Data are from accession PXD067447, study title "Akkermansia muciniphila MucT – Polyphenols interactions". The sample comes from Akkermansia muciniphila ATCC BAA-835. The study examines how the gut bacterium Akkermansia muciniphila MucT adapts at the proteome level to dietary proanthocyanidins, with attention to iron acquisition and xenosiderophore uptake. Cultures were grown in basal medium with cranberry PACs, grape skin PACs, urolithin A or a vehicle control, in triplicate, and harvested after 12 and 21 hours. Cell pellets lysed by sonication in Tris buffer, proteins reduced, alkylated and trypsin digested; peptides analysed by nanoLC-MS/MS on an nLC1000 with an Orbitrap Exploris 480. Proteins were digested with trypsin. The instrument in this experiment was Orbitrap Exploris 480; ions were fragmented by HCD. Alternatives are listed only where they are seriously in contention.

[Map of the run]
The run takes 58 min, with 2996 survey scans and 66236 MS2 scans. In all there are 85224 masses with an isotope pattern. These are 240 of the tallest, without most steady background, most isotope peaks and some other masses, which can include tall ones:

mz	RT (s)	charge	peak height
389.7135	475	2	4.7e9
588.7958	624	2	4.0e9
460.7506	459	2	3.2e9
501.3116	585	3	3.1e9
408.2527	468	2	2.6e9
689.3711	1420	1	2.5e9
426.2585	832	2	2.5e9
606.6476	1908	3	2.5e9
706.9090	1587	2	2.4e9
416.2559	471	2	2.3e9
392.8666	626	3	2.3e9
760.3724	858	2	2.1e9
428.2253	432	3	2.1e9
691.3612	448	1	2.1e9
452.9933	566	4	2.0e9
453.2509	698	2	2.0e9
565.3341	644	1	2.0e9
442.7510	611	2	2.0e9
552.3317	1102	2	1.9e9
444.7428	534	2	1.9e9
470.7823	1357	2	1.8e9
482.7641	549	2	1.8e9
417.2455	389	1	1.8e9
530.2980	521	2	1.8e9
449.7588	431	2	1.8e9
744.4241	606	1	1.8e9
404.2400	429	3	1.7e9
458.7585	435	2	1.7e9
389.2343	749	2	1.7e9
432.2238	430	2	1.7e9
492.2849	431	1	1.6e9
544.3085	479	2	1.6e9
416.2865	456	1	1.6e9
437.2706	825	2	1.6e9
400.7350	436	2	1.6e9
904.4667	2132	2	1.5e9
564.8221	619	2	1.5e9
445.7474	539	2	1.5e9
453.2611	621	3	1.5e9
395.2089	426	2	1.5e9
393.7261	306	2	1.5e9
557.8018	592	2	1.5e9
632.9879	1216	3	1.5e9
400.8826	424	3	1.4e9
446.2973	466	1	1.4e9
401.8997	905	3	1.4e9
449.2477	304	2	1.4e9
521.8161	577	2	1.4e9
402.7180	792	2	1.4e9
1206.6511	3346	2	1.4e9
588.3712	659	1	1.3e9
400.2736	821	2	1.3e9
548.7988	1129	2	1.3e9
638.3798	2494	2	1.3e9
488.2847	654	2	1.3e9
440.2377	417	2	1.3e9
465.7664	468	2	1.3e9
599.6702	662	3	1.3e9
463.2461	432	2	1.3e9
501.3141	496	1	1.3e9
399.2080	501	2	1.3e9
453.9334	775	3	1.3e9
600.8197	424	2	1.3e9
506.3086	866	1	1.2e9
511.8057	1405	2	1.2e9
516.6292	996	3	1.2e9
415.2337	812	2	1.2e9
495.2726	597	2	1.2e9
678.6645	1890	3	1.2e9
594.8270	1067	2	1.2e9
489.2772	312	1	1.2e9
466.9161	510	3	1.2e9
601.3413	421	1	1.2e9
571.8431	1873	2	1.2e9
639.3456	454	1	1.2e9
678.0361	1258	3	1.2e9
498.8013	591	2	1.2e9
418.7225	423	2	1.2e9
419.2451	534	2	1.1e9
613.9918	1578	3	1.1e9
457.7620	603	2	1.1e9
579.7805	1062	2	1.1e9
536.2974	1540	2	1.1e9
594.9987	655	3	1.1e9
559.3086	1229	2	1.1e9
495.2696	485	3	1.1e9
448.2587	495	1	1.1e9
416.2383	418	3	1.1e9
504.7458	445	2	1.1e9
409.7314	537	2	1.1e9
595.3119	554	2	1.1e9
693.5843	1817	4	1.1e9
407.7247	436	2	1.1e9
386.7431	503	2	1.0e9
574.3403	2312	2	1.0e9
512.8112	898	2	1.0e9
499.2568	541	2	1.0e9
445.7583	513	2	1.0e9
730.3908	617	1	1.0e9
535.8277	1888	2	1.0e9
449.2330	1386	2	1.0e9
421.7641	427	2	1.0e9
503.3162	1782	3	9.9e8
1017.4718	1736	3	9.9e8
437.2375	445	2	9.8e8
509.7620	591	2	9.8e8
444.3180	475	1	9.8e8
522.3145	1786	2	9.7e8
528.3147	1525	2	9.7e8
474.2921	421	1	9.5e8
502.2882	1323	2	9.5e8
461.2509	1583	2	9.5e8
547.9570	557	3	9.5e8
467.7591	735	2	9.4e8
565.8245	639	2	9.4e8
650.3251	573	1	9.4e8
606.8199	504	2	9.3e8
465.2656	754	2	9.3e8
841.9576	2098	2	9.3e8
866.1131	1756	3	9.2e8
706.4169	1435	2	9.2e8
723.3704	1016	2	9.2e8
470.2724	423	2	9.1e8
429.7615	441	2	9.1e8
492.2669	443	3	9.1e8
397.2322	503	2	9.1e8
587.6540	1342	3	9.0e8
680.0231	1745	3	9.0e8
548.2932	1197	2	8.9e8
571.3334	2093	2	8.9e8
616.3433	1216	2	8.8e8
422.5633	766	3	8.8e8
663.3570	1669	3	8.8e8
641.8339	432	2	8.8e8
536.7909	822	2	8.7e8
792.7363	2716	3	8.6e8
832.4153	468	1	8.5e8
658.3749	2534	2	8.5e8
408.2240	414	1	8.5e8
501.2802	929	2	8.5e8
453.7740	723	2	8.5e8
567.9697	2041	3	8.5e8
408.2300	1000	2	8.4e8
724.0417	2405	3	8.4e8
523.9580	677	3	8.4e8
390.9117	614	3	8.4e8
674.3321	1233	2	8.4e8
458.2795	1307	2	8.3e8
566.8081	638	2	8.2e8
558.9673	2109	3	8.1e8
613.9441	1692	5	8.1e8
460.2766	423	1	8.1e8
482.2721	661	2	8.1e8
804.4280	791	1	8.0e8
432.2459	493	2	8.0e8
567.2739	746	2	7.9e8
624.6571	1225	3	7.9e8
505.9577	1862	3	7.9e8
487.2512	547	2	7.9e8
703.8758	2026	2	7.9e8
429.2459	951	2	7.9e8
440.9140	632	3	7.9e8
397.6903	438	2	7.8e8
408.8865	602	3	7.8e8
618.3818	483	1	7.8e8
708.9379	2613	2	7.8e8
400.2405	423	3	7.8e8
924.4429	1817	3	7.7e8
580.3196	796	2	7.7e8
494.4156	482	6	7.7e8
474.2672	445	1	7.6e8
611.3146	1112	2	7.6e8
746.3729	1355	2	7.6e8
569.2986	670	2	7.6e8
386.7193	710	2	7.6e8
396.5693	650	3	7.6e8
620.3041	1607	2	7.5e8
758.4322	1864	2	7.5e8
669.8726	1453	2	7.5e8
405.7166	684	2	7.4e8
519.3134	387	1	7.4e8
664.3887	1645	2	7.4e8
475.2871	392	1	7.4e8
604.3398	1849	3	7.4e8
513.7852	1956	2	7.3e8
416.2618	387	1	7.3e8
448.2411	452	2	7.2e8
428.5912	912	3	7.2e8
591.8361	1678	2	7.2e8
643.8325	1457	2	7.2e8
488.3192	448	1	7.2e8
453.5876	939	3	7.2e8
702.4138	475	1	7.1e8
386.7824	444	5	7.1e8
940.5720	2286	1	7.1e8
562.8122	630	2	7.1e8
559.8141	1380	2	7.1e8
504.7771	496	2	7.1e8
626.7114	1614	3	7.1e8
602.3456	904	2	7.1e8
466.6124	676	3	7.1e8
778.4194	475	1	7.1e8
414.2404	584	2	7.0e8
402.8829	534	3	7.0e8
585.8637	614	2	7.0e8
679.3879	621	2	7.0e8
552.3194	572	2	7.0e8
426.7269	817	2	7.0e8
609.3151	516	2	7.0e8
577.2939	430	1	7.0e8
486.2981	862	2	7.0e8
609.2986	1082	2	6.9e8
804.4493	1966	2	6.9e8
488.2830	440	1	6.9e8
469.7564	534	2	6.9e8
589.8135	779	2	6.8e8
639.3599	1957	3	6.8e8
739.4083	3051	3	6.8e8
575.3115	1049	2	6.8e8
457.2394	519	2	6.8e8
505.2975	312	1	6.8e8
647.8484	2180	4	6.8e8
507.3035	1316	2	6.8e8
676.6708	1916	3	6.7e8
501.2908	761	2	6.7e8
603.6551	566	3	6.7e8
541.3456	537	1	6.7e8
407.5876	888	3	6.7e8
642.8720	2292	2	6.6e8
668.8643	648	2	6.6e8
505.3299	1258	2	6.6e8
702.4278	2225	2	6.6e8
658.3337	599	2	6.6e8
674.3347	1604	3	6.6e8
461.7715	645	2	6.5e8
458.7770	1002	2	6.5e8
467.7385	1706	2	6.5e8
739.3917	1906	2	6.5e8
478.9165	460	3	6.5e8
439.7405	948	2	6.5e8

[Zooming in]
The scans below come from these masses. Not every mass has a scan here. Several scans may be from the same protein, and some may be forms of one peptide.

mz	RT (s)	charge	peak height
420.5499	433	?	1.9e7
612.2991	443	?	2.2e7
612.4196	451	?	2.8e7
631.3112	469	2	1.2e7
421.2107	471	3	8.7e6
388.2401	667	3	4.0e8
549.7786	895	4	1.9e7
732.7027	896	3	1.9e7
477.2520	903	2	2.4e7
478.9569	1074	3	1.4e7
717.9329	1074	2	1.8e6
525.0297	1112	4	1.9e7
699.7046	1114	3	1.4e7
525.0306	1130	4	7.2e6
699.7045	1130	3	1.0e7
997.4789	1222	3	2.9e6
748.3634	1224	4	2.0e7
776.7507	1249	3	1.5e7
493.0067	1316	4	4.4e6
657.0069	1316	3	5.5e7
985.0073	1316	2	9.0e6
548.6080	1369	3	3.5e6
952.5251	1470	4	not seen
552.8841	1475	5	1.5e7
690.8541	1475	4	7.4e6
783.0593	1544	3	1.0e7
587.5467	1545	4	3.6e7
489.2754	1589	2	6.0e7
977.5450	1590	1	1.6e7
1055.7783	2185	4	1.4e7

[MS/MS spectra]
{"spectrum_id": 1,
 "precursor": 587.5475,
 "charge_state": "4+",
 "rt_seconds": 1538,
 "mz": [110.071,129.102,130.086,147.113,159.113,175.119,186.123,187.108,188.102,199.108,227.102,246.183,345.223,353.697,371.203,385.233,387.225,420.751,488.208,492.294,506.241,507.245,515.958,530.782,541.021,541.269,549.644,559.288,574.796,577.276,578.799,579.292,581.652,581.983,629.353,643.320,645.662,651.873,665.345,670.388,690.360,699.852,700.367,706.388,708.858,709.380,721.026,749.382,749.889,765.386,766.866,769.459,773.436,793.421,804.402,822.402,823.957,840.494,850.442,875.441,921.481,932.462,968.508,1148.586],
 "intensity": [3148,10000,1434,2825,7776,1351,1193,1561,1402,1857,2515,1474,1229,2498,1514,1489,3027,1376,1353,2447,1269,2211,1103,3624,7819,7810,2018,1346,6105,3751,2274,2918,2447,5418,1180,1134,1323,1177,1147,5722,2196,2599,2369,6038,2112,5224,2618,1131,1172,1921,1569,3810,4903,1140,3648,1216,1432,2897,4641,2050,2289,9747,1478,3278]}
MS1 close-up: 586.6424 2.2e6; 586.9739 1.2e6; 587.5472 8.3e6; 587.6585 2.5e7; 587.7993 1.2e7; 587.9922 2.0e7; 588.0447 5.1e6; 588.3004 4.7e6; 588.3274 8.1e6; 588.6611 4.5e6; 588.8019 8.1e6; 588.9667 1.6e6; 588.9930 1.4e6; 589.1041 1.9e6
First choice: SVPEYKNPFHPSTYAHFVAR, probability 99%
Protein: ErfK/YbiS/YcfS/YnhG family protein (Amuc_0820, B2UQB8)
Identified fragments:
imm(H) 110.07
a2 159.11
y1 175.12
b2 187.11
y3 345.22
y4 492.29
y18++++ 541.02
y18++++ isotope 541.27
y10++ 574.80
y5 629.35
y11++ 643.32
y16+++ 645.66
y18+++ 721.03
y13++ 765.39
y14++ 822.40
y10 1148.59

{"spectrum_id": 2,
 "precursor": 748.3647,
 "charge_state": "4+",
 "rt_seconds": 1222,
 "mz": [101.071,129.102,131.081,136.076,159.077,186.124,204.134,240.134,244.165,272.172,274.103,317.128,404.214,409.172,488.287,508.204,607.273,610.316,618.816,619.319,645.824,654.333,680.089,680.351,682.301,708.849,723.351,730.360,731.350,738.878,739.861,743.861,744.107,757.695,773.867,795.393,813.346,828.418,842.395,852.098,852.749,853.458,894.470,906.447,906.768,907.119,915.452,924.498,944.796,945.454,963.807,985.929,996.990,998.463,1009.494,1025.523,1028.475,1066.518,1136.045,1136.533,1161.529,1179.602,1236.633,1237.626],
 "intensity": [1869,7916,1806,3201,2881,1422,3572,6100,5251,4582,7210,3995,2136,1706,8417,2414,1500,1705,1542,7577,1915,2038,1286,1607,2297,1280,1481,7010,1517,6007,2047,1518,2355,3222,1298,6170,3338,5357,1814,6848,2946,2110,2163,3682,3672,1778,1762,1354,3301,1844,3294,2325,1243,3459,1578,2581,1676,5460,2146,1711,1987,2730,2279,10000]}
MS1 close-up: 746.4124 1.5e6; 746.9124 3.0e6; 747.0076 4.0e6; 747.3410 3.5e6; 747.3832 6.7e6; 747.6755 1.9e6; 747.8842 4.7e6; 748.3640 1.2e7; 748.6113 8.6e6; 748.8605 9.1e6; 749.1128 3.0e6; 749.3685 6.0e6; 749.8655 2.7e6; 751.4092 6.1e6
First choice: TGDYAVISKKEDHASNLYGKMYDAEGK, probability 99%
Protein: ErfK/YbiS/YcfS/YnhG family protein (Amuc_0820, B2UQB8)
Identified fragments:
y1-H2O 129.10
a2 131.08
imm(Y) 136.08
b2 159.08
y2-H2O 186.12
y2 204.13
b3 274.10
y4 404.21
b5 508.20
b6 607.27
b12-NH3++ 645.82
b12++ 654.33
y24++++ 680.09
y6 682.30
y25++++ 708.85
prec-H2O++++ 743.86
prec-NH3++++ 744.11
y20+++ 757.70
y14++ 773.87
y21+++ 795.39
y7 813.35
y22+++ 828.42
y15++ 842.40
y23+++ 852.10
y24+++ 906.45
b17++ 915.45
y25+++ 944.80
y26+++ 963.81
b18++ 996.99
y9 998.46
y18++ 1028.48
y20++ 1136.05
y10 1161.53

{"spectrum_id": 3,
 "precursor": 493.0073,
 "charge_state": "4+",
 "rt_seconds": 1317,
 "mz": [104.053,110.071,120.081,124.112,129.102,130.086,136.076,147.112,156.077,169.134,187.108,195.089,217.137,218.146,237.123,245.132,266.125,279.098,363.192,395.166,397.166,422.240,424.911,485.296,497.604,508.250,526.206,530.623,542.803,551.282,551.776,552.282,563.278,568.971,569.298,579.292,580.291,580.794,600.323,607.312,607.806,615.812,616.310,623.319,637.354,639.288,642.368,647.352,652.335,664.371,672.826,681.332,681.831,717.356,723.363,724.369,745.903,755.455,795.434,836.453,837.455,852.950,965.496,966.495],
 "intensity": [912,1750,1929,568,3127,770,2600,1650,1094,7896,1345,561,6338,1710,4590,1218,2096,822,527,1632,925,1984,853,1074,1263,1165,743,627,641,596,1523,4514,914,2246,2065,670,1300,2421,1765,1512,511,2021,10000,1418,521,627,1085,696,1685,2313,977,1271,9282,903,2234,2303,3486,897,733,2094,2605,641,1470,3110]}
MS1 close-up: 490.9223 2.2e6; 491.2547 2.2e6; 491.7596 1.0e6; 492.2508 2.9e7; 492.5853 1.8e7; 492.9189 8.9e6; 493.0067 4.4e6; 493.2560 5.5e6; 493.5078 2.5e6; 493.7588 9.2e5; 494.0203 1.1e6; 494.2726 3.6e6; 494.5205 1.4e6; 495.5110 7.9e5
First choice: TYDVYKDDTLLNRQPK, probability 99%
Protein: ErfK/YbiS/YcfS/YnhG family protein (Amuc_0820, B2UQB8)
Identified fragments:
y1-H2O 129.10
y1-NH3 130.09
imm(Y) 136.08
y1 147.11
a2 237.12
y8++ 485.30
y12+++ 497.60
y13+++ 530.62
y9++ 542.80
y14+++ 568.97
y10++ 600.32
y15+++ 623.32
y5 642.37
y11++ 664.37
y12++ 745.90
y6 755.46
y13++ 795.43
y14++ 852.95
Probably co-isolated: LMAGHELATEGFAK (3+, m/z 492.25): b2 245.13, y4 422.24, y5 551.28, b6 639.29, y7 723.36, y8 836.45, y9 965.50

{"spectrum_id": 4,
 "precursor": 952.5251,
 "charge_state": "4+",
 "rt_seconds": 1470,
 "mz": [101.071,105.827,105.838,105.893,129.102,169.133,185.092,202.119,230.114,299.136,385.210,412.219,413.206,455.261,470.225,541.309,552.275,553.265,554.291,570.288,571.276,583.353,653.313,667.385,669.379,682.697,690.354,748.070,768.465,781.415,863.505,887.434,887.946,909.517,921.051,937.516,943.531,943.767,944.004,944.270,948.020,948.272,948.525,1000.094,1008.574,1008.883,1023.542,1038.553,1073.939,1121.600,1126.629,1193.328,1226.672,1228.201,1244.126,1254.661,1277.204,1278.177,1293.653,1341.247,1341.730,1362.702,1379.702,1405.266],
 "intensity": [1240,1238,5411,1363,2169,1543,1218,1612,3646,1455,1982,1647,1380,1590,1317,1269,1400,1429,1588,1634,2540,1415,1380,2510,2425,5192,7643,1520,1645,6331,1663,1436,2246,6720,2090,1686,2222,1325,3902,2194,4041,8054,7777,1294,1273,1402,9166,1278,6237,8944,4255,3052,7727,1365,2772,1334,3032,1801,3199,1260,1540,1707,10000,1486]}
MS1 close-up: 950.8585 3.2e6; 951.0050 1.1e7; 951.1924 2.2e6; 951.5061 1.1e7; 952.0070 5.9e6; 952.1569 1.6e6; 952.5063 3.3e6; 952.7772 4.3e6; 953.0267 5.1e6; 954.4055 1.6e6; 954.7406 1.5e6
First choice: QTSIGTPVTIQKTPLPVPEAQKIPPAQQQESGGRKP, probability 90%
Protein: ErfK/YbiS/YcfS/YnhG family protein (Amuc_0820, B2UQB8)
Identified fragments:
a1 101.07
a2 202.12
b2 230.11
b3-H2O 299.14
b4-H2O 412.22
b4-NH3 413.21
int. QKTP 455.26
b5-NH3 470.23
int. PEAQK 554.29
b6-H2O 570.29
b6-NH3 571.28
b13-H2O++ 669.38
y19+++ 682.70
y13++ 690.35
y21+++ 748.07
prec-H2O++++ 948.02
prec-NH3++++ 948.27
prec-NH3++++ isotope 948.53
y28+++ 1008.57
y19++ 1023.54
y30+++ 1073.94
y21++ 1121.60
b11 1126.63
y34+++ 1193.33
y23++ 1226.67
y24++ 1277.20
y25++ 1341.25
y13-NH3 1362.70
y13 1379.70
y26++ 1405.27

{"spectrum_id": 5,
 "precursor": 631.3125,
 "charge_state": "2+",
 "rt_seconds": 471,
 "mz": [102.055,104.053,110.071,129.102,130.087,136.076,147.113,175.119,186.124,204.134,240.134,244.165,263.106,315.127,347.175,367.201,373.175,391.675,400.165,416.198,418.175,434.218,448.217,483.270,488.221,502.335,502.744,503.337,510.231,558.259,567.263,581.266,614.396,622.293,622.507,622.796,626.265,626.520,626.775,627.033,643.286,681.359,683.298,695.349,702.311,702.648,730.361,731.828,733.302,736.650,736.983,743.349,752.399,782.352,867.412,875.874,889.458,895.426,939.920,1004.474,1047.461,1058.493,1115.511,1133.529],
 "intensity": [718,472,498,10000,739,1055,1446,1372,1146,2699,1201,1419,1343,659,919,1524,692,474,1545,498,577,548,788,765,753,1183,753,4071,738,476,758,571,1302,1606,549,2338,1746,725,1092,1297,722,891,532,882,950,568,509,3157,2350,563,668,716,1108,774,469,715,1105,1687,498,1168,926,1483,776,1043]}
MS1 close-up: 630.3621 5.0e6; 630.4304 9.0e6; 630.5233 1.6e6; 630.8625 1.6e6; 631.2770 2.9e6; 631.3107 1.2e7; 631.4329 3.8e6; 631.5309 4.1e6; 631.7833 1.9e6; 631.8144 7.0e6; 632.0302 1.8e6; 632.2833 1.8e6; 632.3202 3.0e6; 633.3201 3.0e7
First choice: KEDHASNLYGK, probability 99%
Protein: ErfK/YbiS/YcfS/YnhG family protein (Amuc_0820, B2UQB8)
Identified fragments:
imm(E) 102.06
imm(H) 110.07
y1-H2O 129.10
y1-NH3 130.09
imm(Y) 136.08
y1 147.11
y2-H2O 186.12
y2 204.13
b2-H2O 240.13
y3 367.20
b3 373.18
b7++ 391.68
b8++ 448.22
y9++ 502.74
b4 510.23
b10++ 558.26
y10++ 567.26
b5 581.27
prec-NH3++ 622.80
y6 681.36
y7 752.40
b7 782.35
y8 889.46
b8 895.43
y9 1004.47
b9 1058.49
b10 1115.51
y10 1133.53

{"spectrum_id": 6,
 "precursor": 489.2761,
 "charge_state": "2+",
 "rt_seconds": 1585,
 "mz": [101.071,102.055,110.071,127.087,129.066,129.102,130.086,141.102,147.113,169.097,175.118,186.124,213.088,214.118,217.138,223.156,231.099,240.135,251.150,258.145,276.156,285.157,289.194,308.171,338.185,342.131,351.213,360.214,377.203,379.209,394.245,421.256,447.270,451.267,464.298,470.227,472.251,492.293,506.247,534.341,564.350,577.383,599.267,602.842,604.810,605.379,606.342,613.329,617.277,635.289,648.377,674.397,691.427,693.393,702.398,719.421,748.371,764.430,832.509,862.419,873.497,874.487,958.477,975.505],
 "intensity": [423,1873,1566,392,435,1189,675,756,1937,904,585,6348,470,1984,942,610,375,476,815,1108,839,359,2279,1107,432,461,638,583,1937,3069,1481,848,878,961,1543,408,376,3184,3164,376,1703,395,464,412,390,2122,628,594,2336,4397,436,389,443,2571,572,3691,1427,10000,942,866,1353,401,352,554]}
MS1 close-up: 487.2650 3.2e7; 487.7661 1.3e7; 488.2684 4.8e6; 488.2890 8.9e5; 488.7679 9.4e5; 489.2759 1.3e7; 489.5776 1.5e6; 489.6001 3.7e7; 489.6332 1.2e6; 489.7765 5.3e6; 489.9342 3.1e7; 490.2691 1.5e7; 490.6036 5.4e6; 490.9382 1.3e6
First choice: NVAEILYR, probability 99%
Protein: ErfK/YbiS/YcfS/YnhG family protein (Amuc_0820, B2UQB8)
Identified fragments:
imm(E) 102.06
y1 175.12
a2 186.12
b2 214.12
b3 285.16
y2 338.19
y3 451.27
y4 564.35
y5 693.39
y6 764.43
Probably co-isolated: AGIHIINLEETEK (3+, m/z 489.60): b2 129.07, y1 147.11, y2 276.16, y3 377.20, b4 379.21, b5 492.29, y4 506.25, b6 605.38, y5 635.29, b7 719.42, y6 748.37, b8 832.51, y7 862.42, y8 975.51

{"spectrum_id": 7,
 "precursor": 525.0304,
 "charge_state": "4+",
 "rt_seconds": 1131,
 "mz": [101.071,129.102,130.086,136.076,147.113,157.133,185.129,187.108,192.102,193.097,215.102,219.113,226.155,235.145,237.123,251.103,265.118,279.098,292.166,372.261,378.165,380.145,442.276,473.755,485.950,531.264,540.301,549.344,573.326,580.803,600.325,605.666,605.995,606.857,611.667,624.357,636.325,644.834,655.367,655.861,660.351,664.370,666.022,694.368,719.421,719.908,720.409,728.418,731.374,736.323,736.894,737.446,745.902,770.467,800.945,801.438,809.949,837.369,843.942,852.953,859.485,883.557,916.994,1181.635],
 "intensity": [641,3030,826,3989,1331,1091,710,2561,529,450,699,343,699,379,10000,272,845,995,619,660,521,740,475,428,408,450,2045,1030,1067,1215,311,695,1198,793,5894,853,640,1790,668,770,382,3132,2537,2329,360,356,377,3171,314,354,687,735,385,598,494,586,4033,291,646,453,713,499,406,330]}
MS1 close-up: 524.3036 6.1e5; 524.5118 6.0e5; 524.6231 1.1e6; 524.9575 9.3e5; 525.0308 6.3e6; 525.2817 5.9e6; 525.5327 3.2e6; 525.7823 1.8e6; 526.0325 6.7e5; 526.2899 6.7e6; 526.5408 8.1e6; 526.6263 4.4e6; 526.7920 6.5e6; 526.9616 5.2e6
Relative to scan 3, this peptide measures about 128.09 Da heavier. Recurring here: scan 3's y1. Moved by the same mass, divided by the ion's charge: that scan's y5 to 770.47 (y6 here), y8++ to 549.34 (y9++ here), y9++ to 606.86 (y10++ here), y10++ to 664.37 (y11++ here), y11++ to 728.42 (y12++ here).
First choice: TYDVYKDDTLLNRQPKK, probability 99%
Protein: ErfK/YbiS/YcfS/YnhG family protein (Amuc_0820, B2UQB8)
Identified fragments:
imm(Q) 101.07
y1-H2O 129.10
y1-NH3 130.09
imm(Y) 136.08
y1 147.11
int. DV-CO 187.11
int. DV 215.10
int. PK 226.16
a2 237.12
int. YD-CO 251.10
b2 265.12
int. YD 279.10
int. YK 292.17
y3 372.26
int. YDV 378.17
b3 380.15
y7++ 442.28
y12+++ 485.95
y13+++ 540.30
y9++ 549.34
y14+++ 573.33
y10++ 606.86
y15+++ 611.67
y11-H2O++ 655.37
y11-NH3++ 655.86
y11++ 664.37
y16+++ 666.02
y12-NH3++ 719.91
y12-NH3++ isotope 720.41
y12++ 728.42
y6 770.47
y13-H2O++ 800.95
y13-NH3++ 801.44
y13++ 809.95
y14++ 859.49
y15++ 916.99

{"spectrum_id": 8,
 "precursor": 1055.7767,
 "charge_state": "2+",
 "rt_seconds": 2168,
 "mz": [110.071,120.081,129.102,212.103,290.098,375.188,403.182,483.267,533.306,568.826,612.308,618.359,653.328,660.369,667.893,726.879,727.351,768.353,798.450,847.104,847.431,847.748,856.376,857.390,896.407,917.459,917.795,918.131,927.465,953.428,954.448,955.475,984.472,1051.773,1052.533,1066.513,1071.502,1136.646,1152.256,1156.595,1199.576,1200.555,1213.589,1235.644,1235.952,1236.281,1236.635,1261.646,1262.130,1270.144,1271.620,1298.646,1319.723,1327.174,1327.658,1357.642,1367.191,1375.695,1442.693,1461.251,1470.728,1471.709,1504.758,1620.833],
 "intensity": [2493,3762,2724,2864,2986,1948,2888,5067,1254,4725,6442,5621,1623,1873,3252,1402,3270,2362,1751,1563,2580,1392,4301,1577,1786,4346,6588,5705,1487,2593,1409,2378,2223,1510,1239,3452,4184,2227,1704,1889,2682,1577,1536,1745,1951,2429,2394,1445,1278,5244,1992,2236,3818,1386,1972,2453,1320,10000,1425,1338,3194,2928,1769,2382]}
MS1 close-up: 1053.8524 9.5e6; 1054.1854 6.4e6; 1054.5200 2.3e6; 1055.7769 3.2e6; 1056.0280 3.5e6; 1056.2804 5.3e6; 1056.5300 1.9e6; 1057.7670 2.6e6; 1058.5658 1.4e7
First choice: no confident match
A peptide near this m/z would explain some peaks: SSDIIHDGAGLFSGLPNPMTVGRYHSLVVQSKEDEPNPR (4+, m/z 1055.78): b3 290.10, b4 403.18, y4 483.27, y5 612.31, b6 653.33, b7 768.35, y7 856.38, b9 896.41, b10 953.43, y8 984.47, b11 1066.51, y9 1071.50, b12 1213.59, b14 1357.64, b15 1470.73

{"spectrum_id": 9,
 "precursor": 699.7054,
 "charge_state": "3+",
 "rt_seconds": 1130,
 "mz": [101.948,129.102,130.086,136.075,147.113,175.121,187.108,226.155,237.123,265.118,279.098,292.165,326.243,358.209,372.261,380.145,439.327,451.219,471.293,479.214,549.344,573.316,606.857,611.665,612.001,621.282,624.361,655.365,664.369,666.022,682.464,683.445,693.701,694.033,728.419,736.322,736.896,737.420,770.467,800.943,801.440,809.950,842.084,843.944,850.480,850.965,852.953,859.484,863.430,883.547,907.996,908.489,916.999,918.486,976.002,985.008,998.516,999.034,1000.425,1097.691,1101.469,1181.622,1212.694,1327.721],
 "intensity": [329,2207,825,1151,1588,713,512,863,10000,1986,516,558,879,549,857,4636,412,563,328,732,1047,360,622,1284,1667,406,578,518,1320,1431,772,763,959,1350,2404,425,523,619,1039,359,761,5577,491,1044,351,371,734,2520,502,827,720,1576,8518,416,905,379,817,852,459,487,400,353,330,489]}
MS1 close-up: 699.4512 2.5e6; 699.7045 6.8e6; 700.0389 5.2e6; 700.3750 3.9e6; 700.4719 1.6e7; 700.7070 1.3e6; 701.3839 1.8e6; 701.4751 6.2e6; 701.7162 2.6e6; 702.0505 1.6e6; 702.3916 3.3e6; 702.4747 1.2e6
Same neutral mass as scan 7, at another charge and at about the same time. The peaks in common include scan 7's y10++, y11++, y12++, y13++, y14++, y15++, y15+++ and y16+++.
First choice: TYDVYKDDTLLNRQPKK, probability 99%
Protein: ErfK/YbiS/YcfS/YnhG family protein (Amuc_0820, B2UQB8)
Identified fragments:
y1-H2O 129.10
y1-NH3 130.09
imm(Y) 136.08
y1 147.11
int. PK 226.16
a2 237.12
b2 265.12
int. YD 279.10
int. YK 292.17
y3 372.26
b3 380.15
a4 451.22
b4 479.21
y9++ 549.34
y10++ 606.86
y15+++ 611.67
y15+++ isotope 612.00
y11-H2O++ 655.37
y11++ 664.37
y16+++ 666.02
prec-H2O+++ 693.70
prec-NH3+++ 694.03
y12++ 728.42
y6 770.47
y13-H2O++ 800.94
y13-NH3++ 801.44
y13++ 809.95
y14-H2O++ 850.48
y14-NH3++ 850.97
y14++ 859.48
b14++ 863.43
y7 883.55
y15-H2O++ 908.00
y15-NH3++ 908.49
y15++ 917.00
b16++ 976.00
b8 1000.43
b9 1101.47

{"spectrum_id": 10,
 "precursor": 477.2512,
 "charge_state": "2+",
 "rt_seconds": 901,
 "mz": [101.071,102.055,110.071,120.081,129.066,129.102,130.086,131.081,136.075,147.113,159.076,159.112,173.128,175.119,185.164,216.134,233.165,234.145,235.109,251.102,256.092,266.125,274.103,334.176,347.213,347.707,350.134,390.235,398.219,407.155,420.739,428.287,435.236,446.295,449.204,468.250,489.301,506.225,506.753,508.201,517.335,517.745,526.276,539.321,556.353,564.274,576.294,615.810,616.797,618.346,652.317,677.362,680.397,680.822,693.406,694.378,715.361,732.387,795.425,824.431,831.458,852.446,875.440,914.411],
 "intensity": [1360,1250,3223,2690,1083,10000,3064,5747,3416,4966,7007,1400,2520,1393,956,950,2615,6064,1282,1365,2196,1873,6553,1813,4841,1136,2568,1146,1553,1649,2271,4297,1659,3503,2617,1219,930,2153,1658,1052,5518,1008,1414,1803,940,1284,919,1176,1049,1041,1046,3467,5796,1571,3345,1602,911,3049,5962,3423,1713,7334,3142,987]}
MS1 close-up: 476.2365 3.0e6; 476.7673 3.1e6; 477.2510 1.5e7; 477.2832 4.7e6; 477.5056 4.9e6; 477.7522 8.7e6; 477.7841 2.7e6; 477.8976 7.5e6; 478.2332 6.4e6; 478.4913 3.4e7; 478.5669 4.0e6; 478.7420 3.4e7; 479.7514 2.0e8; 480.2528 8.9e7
Against scan 2, the neutral mass is about 2036.94 Da lighter. Recurring here: that scan's b2, b3 and b5.
First choice: TGDYAVISK, probability 99%
Protein: ErfK/YbiS/YcfS/YnhG family protein (Amuc_0820, B2UQB8)
Identified fragments:
y1-H2O 129.10
y1-NH3 130.09
a2 131.08
imm(Y) 136.08
y1 147.11
b2 159.08
y2-H2O 216.13
y2 234.15
int. YA 235.11
b3-H2O 256.09
b3 274.10
int. YAV 334.18
int. DYA 350.13
y7++ 398.22
int. GDYA 407.16
y4-H2O 428.29
y4 446.30
int. DYAV 449.20
prec-H2O++ 468.25
b5 508.20
y5 517.34
y6 680.40
y7 795.43
y8 852.45
Probably co-isolated: KKMTAEDSALVNEVKDK (4+, m/z 477.25): y3 390.24, y4 489.30, y5 618.35, y6 732.39, y7 831.46

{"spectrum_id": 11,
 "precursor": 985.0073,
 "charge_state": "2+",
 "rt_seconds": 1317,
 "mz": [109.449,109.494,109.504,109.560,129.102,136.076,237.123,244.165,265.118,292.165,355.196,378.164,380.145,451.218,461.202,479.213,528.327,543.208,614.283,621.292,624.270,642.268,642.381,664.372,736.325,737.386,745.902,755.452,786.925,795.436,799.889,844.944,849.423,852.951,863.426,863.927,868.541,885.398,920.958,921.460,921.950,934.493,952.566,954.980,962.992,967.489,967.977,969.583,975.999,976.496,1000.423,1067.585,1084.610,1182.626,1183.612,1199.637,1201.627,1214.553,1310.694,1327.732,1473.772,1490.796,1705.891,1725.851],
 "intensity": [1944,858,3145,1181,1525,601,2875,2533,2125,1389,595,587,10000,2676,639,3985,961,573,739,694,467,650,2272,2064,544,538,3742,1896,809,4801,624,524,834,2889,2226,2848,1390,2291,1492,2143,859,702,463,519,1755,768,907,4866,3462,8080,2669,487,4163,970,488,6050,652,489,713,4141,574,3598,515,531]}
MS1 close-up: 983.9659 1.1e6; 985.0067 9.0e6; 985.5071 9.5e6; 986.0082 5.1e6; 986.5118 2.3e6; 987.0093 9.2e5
Same neutral mass as scan 3, in a different charge state and at about the same time. The peaks in common include that scan's y6, y11++, y12++, y13++ and y14++.
First choice: TYDVYKDDTLLNRQPK, probability 99%
Protein: ErfK/YbiS/YcfS/YnhG family protein (Amuc_0820, B2UQB8)
Identified fragments:
y1-H2O 129.10
imm(Y) 136.08
a2 237.12
y2 244.17
b2 265.12
int. YK 292.17
y3-NH3 355.20
int. YDV 378.16
b3 380.15
a4 451.22
b4-H2O 461.20
b4 479.21
y4 528.33
b5-H2O 624.27
y11++ 664.37
y12-NH3++ 737.39
y12++ 745.90
y6 755.45
y13-NH3++ 786.93
y13++ 795.44
y14++ 852.95
b14++ 863.43
b14++ isotope 863.93
y7 868.54
b7 885.40
y8-NH3 952.57
y8 969.58
prec-H2O++ 976.00
prec-NH3++ 976.50
b8 1000.42
y9-NH3 1067.59
y9 1084.61
y10 1199.64
b10 1214.55
y11-NH3 1310.69
y11 1327.73
y12-NH3 1473.77
y12 1490.80
b14 1725.85

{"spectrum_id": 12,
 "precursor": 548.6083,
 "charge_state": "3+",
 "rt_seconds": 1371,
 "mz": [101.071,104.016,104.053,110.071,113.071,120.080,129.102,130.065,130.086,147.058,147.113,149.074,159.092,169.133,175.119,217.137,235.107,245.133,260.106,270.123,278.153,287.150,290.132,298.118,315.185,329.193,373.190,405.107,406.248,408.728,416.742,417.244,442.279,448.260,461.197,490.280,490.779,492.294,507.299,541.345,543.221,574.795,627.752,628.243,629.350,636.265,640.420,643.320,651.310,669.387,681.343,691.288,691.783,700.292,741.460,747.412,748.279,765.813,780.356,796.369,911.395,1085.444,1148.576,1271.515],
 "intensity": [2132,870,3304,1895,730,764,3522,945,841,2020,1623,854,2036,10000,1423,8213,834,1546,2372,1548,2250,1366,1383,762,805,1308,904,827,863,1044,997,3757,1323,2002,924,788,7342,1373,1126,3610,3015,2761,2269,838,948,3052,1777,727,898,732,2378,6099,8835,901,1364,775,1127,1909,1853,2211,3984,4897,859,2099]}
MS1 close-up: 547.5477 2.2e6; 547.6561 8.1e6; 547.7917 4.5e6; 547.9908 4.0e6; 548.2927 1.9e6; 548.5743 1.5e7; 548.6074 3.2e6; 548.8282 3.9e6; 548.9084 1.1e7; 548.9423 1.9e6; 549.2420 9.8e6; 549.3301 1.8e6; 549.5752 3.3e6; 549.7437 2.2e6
Against scan 1, this peptide measures about 703.36 Da lighter. Recurring here: that scan's y1, y4, y5, y10, y10++ and y11++.
First choice: NPFHPSTYAHFVAR, probability 90%
Protein: ErfK/YbiS/YcfS/YnhG family protein (Amuc_0820, B2UQB8)
Identified fragments:
imm(H) 110.07
imm(F) 120.08
y1 175.12
y5++ 315.19
y4 492.29
y10++ 574.80
y5 629.35
y11++ 643.32
y10 1148.58
Probably co-isolated: LGANTVVLPGR (2+, m/z 548.83): y3 329.19, y4 442.28, y5 541.35, y7 741.46

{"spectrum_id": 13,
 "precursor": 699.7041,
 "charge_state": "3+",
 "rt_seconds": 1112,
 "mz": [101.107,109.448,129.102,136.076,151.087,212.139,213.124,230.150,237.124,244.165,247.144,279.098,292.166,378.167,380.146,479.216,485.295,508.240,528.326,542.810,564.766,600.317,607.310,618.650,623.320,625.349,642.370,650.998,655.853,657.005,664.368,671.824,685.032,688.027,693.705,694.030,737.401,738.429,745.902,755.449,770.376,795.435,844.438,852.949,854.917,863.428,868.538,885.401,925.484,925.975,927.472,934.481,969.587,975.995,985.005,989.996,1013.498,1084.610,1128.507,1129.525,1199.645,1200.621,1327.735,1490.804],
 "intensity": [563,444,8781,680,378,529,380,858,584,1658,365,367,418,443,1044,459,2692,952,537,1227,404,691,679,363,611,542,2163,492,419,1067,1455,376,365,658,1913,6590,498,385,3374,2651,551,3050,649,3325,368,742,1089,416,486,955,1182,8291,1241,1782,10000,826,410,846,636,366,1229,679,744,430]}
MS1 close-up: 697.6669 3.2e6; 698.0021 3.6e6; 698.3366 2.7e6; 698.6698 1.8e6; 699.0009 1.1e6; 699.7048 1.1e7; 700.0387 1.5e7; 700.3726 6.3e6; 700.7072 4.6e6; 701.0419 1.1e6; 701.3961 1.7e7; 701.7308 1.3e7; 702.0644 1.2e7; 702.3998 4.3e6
Against scan 3, this peptide measures about 128.09 Da heavier. The peaks in common include that scan's y8++, y9++, y10++, y11++, y12++, y13++, y14++ and y15+++.
First choice: KTYDVYKDDTLLNRQPK, probability 99%
Protein: ErfK/YbiS/YcfS/YnhG family protein (Amuc_0820, B2UQB8)
Identified fragments:
a1 101.11
y1-H2O 129.10
imm(Y) 136.08
b2-H2O 212.14
b2-NH3 213.12
b2 230.15
y2 244.17
int. YD 279.10
int. YK 292.17
int. YDV 378.17
int. TYD 380.15
int. TYDV 479.22
y8++ 485.30
b4 508.24
y4 528.33
y9++ 542.81
b9++ 564.77
y10++ 600.32
b5 607.31
y15+++ 623.32
y5-NH3 625.35
y5 642.37
y11-NH3++ 655.85
y16+++ 657.01
y11++ 664.37
b11++ 671.82
prec-H2O+++ 693.71
prec-NH3+++ 694.03
y6-NH3 738.43
y12++ 745.90
y6 755.45
b6 770.38
y13++ 795.44
y14-NH3++ 844.44
y14++ 852.95
y7 868.54
y15-H2O++ 925.48
y15-NH3++ 925.98
b15++ 927.47
y15++ 934.48
y8 969.59
b16++ 976.00
y16++ 985.01
b8 1013.50
y9 1084.61
b9 1128.51
y10 1199.65
y11 1327.74
y12 1490.80

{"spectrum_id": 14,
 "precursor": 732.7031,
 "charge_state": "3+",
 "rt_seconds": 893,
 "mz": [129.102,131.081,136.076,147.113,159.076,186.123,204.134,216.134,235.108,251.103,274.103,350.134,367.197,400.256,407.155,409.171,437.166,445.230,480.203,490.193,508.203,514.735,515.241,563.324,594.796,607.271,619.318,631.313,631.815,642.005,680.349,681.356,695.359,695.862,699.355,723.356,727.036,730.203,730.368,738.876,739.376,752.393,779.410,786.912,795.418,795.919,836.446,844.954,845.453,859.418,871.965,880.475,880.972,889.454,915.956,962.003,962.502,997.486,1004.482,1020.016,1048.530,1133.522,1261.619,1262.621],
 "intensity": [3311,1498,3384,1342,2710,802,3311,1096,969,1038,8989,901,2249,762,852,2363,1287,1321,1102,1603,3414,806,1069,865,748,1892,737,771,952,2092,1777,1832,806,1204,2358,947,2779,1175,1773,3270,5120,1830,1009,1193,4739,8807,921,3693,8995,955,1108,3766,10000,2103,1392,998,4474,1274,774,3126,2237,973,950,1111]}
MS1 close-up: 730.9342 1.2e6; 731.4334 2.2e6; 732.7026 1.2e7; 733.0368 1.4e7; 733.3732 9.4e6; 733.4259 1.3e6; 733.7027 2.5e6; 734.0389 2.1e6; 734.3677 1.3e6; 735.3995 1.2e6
Compared with scan 2, this peptide measures about 794.34 Da lighter. Recurring here: that scan's b2, b3, b5, b6 and y2. Moved by the same mass, divided by the ion's charge: scan 2's y10 to 367.20 (y3 here), y15++ to 445.23 (y8++ here), y18++ to 631.31 (y11++ here), y20++ to 738.88 (y13++ here).
First choice: TGDYAVISKKEDHASNLYGK, probability 99%
Protein: ErfK/YbiS/YcfS/YnhG family protein (Amuc_0820, B2UQB8)
Identified fragments:
y1-H2O 129.10
a2 131.08
imm(Y) 136.08
y1 147.11
b2 159.08
y2-H2O 186.12
y2 204.13
int. SK 216.13
int. YA 235.11
b3 274.10
int. DYA 350.13
y3 367.20
int. GDYA 407.16
a4 409.17
b4 437.17
y8++ 445.23
b5-H2O 490.19
b5 508.20
b6 607.27
y11++ 631.31
y11++ isotope 631.82
y6 681.36
y12++ 695.36
y12++ isotope 695.86
y13-NH3++ 730.37
y13++ 738.88
y13++ isotope 739.38
y7 752.39
y14-NH3++ 786.91
y14++ 795.42
y14++ isotope 795.92
y15-NH3++ 836.45
y15++ 844.95
y16-NH3++ 871.97
y16++ 880.48
y8 889.45
y17++ 962.00
y9 1004.48
y10 1133.52
y11 1261.62
y11 isotope 1262.62

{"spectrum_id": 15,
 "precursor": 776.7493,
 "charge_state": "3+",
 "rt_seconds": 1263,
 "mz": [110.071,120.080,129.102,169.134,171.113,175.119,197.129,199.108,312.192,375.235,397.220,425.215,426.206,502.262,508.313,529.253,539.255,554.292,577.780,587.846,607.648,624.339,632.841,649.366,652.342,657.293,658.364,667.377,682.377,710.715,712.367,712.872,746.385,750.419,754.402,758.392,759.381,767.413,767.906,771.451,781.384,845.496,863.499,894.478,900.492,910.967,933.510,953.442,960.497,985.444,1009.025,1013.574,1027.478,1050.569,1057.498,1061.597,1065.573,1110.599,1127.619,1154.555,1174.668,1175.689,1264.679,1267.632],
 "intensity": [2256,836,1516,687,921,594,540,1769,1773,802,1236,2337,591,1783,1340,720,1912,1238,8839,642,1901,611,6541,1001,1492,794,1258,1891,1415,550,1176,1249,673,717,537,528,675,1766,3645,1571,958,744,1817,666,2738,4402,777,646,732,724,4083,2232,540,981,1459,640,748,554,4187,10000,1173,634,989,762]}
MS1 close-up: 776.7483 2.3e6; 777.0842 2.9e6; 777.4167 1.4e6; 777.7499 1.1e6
First choice: TPLPVPEAQKIPPAQQQESGGR, probability 90%
Protein: ErfK/YbiS/YcfS/YnhG family protein (Amuc_0820, B2UQB8)
Identified fragments:
a2 171.11
y1 175.12
b2 199.11
b3 312.19
int. PAQQ 425.22
b5 508.31
y10++ 529.25
int. PEAQK 554.29
y11++ 577.78
b11++ 587.85
int. PEAQKI 667.38
y20+++ 710.72
y17++ 910.97
b9 933.51
y18++ 960.50
y19++ 1009.03
y10 1057.50
b10 1061.60
y20++ 1065.57
y11 1154.56
b11 1174.67
y12 1267.63

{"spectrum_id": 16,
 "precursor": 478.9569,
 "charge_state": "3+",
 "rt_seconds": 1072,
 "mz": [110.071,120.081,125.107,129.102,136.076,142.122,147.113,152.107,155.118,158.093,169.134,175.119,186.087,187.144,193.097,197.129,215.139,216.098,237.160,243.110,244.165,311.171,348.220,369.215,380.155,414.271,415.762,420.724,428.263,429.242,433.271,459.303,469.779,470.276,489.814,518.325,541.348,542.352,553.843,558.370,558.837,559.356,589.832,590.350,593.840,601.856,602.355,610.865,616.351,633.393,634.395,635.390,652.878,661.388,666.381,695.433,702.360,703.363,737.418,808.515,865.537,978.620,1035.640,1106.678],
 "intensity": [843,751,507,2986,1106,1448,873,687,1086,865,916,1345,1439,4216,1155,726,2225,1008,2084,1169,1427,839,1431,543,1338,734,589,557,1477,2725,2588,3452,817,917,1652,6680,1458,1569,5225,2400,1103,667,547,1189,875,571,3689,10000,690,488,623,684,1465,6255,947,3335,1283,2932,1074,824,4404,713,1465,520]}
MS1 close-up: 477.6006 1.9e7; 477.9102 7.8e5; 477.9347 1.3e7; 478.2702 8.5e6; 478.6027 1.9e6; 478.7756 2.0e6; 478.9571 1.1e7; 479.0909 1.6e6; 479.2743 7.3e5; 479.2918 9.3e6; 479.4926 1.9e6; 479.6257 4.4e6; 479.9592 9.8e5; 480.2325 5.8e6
First choice: LTNAGLGLHVGKVR, probability 99%
Protein: ErfK/YbiS/YcfS/YnhG family protein (Amuc_0820, B2UQB8)
Identified fragments:
imm(H) 110.07
y1-NH3 158.09
y1 175.12
int. NA 186.09
a2 187.14
b2-H2O 197.13
b2 215.14
int. TN 216.10
int. NAG 243.11
b3-H2O 311.17
y6++ 348.22
y8++ 433.27
y4 459.30
y9++ 489.81
y10++ 518.33
y5-NH3 541.35
y11++ 553.84
y5 558.37
y12-NH3++ 602.36
y12++ 610.87
y13-NH3++ 652.88
y13++ 661.39
y6 695.43
y7 808.52
y8 865.54
y9 978.62
y10 1035.64
y11 1106.68

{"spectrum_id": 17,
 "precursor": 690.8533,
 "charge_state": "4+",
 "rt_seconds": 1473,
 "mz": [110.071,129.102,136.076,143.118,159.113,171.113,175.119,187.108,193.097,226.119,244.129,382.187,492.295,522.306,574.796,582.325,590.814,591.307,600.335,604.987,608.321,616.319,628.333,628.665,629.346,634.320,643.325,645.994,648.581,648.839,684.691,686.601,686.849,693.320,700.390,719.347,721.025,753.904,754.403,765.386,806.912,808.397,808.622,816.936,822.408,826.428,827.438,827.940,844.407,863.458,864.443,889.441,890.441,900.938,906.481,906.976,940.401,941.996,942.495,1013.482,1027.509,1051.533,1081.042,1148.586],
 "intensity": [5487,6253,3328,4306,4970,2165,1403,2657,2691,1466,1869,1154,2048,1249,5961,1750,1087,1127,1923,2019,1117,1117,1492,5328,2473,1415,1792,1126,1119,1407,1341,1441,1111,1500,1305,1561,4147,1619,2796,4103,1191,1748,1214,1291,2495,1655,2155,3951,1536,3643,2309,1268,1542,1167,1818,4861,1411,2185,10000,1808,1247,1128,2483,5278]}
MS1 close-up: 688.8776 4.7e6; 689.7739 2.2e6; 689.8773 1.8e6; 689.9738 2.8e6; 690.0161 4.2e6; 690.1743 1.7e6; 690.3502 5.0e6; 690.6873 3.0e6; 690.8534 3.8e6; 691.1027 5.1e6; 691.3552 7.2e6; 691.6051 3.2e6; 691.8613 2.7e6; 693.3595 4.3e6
Compared with scan 1, this peptide measures about 413.22 Da heavier. Shared peaks include scan 1's y4, y5, y10, y10++, y11++, y13++, y14++ and y18+++. Moved by the same mass: that scan's b2 to 600.34 (b6 here).
First choice: AVDKSVPEYKNPFHPSTYAHFVAR, probability 99%
Protein: ErfK/YbiS/YcfS/YnhG family protein (Amuc_0820, B2UQB8)
Identified fragments:
imm(H) 110.07
imm(Y) 136.08
a2 143.12
int. SV-CO 159.11
b2 171.11
y1 175.12
int. SV 187.11
int. DK 244.13
int. PFH 382.19
y4 492.30
y10++ 574.80
b6-H2O 582.33
y15+++ 591.31
b6 600.34
b11++ 616.32
y5 629.35
y11-H2O++ 634.32
y11++ 643.33
prec-NH3++++ 686.60
prec-NH3++++ isotope 686.85
y6 700.39
y18+++ 721.03
y13++ 765.39
b14++ 806.91
y14++ 822.41
b8 826.43
y7 863.46
b16-NH3++ 890.44
y9 1051.53
y18++ 1081.04
y10 1148.59

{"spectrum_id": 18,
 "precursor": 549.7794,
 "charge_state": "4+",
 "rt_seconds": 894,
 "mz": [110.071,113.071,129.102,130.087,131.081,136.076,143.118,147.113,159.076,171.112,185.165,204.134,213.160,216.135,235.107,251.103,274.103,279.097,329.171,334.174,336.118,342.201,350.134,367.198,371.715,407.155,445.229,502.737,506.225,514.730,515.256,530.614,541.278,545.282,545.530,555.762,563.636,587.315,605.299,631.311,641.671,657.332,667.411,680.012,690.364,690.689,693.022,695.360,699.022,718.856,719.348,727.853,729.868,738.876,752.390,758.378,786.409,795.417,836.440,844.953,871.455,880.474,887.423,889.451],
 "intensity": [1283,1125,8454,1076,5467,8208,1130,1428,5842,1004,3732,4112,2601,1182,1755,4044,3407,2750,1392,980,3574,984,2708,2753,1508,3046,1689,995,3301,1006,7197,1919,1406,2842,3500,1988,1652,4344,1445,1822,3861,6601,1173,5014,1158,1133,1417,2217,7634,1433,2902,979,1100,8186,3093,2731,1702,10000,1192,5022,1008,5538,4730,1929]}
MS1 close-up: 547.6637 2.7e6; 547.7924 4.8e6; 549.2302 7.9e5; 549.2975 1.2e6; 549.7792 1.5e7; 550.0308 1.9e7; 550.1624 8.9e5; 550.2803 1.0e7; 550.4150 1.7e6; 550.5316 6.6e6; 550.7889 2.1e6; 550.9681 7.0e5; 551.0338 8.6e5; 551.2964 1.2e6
The same neutral mass as scan 14, at another charge and at about the same time. Shared peaks include that scan's y8, y8++, y11++, y12++, y13++, y14++, y15++ and y16++.
First choice: TGDYAVISKKEDHASNLYGK, probability 99%
Protein: ErfK/YbiS/YcfS/YnhG family protein (Amuc_0820, B2UQB8)
Identified fragments:
imm(H) 110.07
y1-H2O 129.10
y1-NH3 130.09
a2 131.08
imm(Y) 136.08
int. AV-CO 143.12
y1 147.11
b2 159.08
int. AV 171.11
int. VI-CO 185.17
y2 204.13
int. VI 213.16
int. SK 216.14
int. YA 235.11
int. DY-CO 251.10
b3 274.10
int. DY 279.10
int. YAV 334.17
int. GDY 336.12
int. DYA 350.13
y3 367.20
int. GDYA 407.16
y8++ 445.23
y14+++ 530.61
y15+++ 563.64
y16+++ 587.32
y11++ 631.31
y17+++ 641.67
y18+++ 680.01
y12++ 695.36
y19+++ 699.02
y13-H2O++ 729.87
y13++ 738.88
y7 752.39
b14++ 758.38
y14-H2O++ 786.41
y14++ 795.42
y15-NH3++ 836.44
y15++ 844.95
y16++ 880.47
y8 889.45

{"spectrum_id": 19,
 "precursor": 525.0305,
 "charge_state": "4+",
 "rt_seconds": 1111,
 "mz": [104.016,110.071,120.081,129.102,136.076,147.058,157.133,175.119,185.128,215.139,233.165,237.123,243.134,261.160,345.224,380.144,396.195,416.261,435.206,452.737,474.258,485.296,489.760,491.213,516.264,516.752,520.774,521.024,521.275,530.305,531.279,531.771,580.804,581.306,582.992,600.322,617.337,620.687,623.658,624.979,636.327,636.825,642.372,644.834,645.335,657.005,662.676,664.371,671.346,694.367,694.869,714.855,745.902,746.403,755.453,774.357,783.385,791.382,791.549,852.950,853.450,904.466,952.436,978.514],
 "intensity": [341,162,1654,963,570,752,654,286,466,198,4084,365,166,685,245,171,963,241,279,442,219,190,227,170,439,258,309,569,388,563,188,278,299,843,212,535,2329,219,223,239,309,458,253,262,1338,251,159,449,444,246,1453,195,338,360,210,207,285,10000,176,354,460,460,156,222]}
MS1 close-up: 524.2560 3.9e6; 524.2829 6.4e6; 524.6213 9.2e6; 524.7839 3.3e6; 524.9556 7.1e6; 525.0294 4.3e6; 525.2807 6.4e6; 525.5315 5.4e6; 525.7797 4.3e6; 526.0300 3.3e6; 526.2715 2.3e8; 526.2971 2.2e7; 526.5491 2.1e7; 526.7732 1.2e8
Same neutral mass as scan 13, at another charge and at about the same time. The peaks in common include scan 13's y5, y6, y8++, y10++, y11++, y12++, y14++ and y16+++.
First choice: KTYDVYKDDTLLNRQPK, probability 90%
Protein: ErfK/YbiS/YcfS/YnhG family protein (Amuc_0820, B2UQB8)
Identified fragments:
y1-H2O 129.10
imm(Y) 136.08
y8++ 485.30
b4-NH3 491.21
prec-NH3++++ 520.77
prec-NH3++++ isotope 521.02
prec-NH3++++ 2nd isotope 521.28
y10++ 600.32
y5 642.37
y16+++ 657.01
y11++ 664.37
y12++ 745.90
y12++ isotope 746.40
y6 755.45
y14++ 852.95
y14++ isotope 853.45

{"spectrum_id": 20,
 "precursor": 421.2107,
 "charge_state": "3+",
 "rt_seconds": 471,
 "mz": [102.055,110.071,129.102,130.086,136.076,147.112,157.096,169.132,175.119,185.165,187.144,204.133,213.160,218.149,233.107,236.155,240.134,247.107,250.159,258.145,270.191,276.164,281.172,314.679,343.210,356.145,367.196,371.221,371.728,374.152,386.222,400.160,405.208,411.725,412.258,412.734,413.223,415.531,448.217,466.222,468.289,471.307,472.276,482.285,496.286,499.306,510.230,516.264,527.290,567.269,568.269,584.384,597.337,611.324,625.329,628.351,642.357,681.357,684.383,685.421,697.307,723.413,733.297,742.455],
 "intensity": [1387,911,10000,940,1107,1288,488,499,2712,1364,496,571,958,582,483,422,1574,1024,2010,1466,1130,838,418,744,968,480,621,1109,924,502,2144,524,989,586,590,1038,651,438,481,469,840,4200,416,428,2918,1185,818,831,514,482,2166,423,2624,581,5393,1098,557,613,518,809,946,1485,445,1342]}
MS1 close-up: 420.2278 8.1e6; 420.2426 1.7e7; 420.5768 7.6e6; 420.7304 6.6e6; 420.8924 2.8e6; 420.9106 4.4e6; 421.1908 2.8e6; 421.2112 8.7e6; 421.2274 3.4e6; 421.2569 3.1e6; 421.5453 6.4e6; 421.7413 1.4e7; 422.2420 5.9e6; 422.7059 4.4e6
The same neutral mass as scan 5, at another charge and at about the same time. The peaks in common include that scan's b4, b8++, y1, y2, y3, y6 and y10++.
First choice: KEDHASNLYGK, probability 99%
Protein: ErfK/YbiS/YcfS/YnhG family protein (Amuc_0820, B2UQB8)
Identified fragments:
imm(E) 102.06
imm(H) 110.07
y1-H2O 129.10
y1-NH3 130.09
imm(Y) 136.08
y1 147.11
y2 204.13
b2-H2O 240.13
b4-NH3++ 247.11
b2 258.15
b3-NH3 356.15
y3 367.20
prec-NH3+++ 415.53
b8++ 448.22
b4 510.23
y10++ 567.27
y6 681.36

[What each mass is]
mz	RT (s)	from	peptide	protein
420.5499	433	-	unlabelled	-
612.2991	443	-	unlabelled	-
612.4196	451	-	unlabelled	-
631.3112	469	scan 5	KEDHASNLYGK	ErfK/YbiS/YcfS/YnhG family protein (B2UQB8)
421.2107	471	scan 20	KEDHASNLYGK	ErfK/YbiS/YcfS/YnhG family protein (B2UQB8)
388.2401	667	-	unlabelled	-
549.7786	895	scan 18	TGDYAVISKKEDHASNLYGK	ErfK/YbiS/YcfS/YnhG family protein (B2UQB8)
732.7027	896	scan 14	TGDYAVISKKEDHASNLYGK	ErfK/YbiS/YcfS/YnhG family protein (B2UQB8)
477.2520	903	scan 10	TGDYAVISK	ErfK/YbiS/YcfS/YnhG family protein (B2UQB8)
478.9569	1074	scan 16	LTNAGLGLHVGKVR	ErfK/YbiS/YcfS/YnhG family protein (B2UQB8)
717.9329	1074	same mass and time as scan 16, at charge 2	LTNAGLGLHVGKVR	ErfK/YbiS/YcfS/YnhG family protein (B2UQB8)
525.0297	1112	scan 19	KTYDVYKDDTLLNRQPK	ErfK/YbiS/YcfS/YnhG family protein (B2UQB8)
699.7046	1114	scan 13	KTYDVYKDDTLLNRQPK	ErfK/YbiS/YcfS/YnhG family protein (B2UQB8)
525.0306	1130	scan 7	TYDVYKDDTLLNRQPKK	ErfK/YbiS/YcfS/YnhG family protein (B2UQB8)
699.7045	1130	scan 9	TYDVYKDDTLLNRQPKK	ErfK/YbiS/YcfS/YnhG family protein (B2UQB8)
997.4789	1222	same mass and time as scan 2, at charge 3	TGDYAVISKKEDHASNLYGKMYDAEGK	ErfK/YbiS/YcfS/YnhG family protein (B2UQB8)
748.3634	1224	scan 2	TGDYAVISKKEDHASNLYGKMYDAEGK	ErfK/YbiS/YcfS/YnhG family protein (B2UQB8)
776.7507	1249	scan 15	TPLPVPEAQKIPPAQQQESGGR	ErfK/YbiS/YcfS/YnhG family protein (B2UQB8)
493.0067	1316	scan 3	TYDVYKDDTLLNRQPK	ErfK/YbiS/YcfS/YnhG family protein (B2UQB8)
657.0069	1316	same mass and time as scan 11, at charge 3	TYDVYKDDTLLNRQPK	ErfK/YbiS/YcfS/YnhG family protein (B2UQB8)
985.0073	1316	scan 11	TYDVYKDDTLLNRQPK	ErfK/YbiS/YcfS/YnhG family protein (B2UQB8)
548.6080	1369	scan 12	NPFHPSTYAHFVAR	ErfK/YbiS/YcfS/YnhG family protein (B2UQB8)
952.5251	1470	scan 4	QTSIGTPVTIQKTPLPVPEAQKIPPAQQQESGGRKP	ErfK/YbiS/YcfS/YnhG family protein (B2UQB8)
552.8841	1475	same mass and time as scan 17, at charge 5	AVDKSVPEYKNPFHPSTYAHFVAR	ErfK/YbiS/YcfS/YnhG family protein (B2UQB8)
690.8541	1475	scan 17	AVDKSVPEYKNPFHPSTYAHFVAR	ErfK/YbiS/YcfS/YnhG family protein (B2UQB8)
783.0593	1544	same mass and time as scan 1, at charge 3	SVPEYKNPFHPSTYAHFVAR	ErfK/YbiS/YcfS/YnhG family protein (B2UQB8)
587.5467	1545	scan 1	SVPEYKNPFHPSTYAHFVAR	ErfK/YbiS/YcfS/YnhG family protein (B2UQB8)
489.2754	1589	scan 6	NVAEILYR	ErfK/YbiS/YcfS/YnhG family protein (B2UQB8)
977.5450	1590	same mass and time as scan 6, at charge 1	NVAEILYR	ErfK/YbiS/YcfS/YnhG family protein (B2UQB8)
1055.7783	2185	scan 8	unlabelled	-

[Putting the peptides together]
- Scans 1, 2, 3, 4, 5, 6, 7, 9, 10, 11, 12, 13, 14, 15, 16, 17, 18, 19 and 20: 14 peptides of ErfK/YbiS/YcfS/YnhG family protein (Amuc_0820, B2UQB8). These scans cover residues 35-58, 63-80, 118-144, 173-186 and 200-243 of its 243 residues.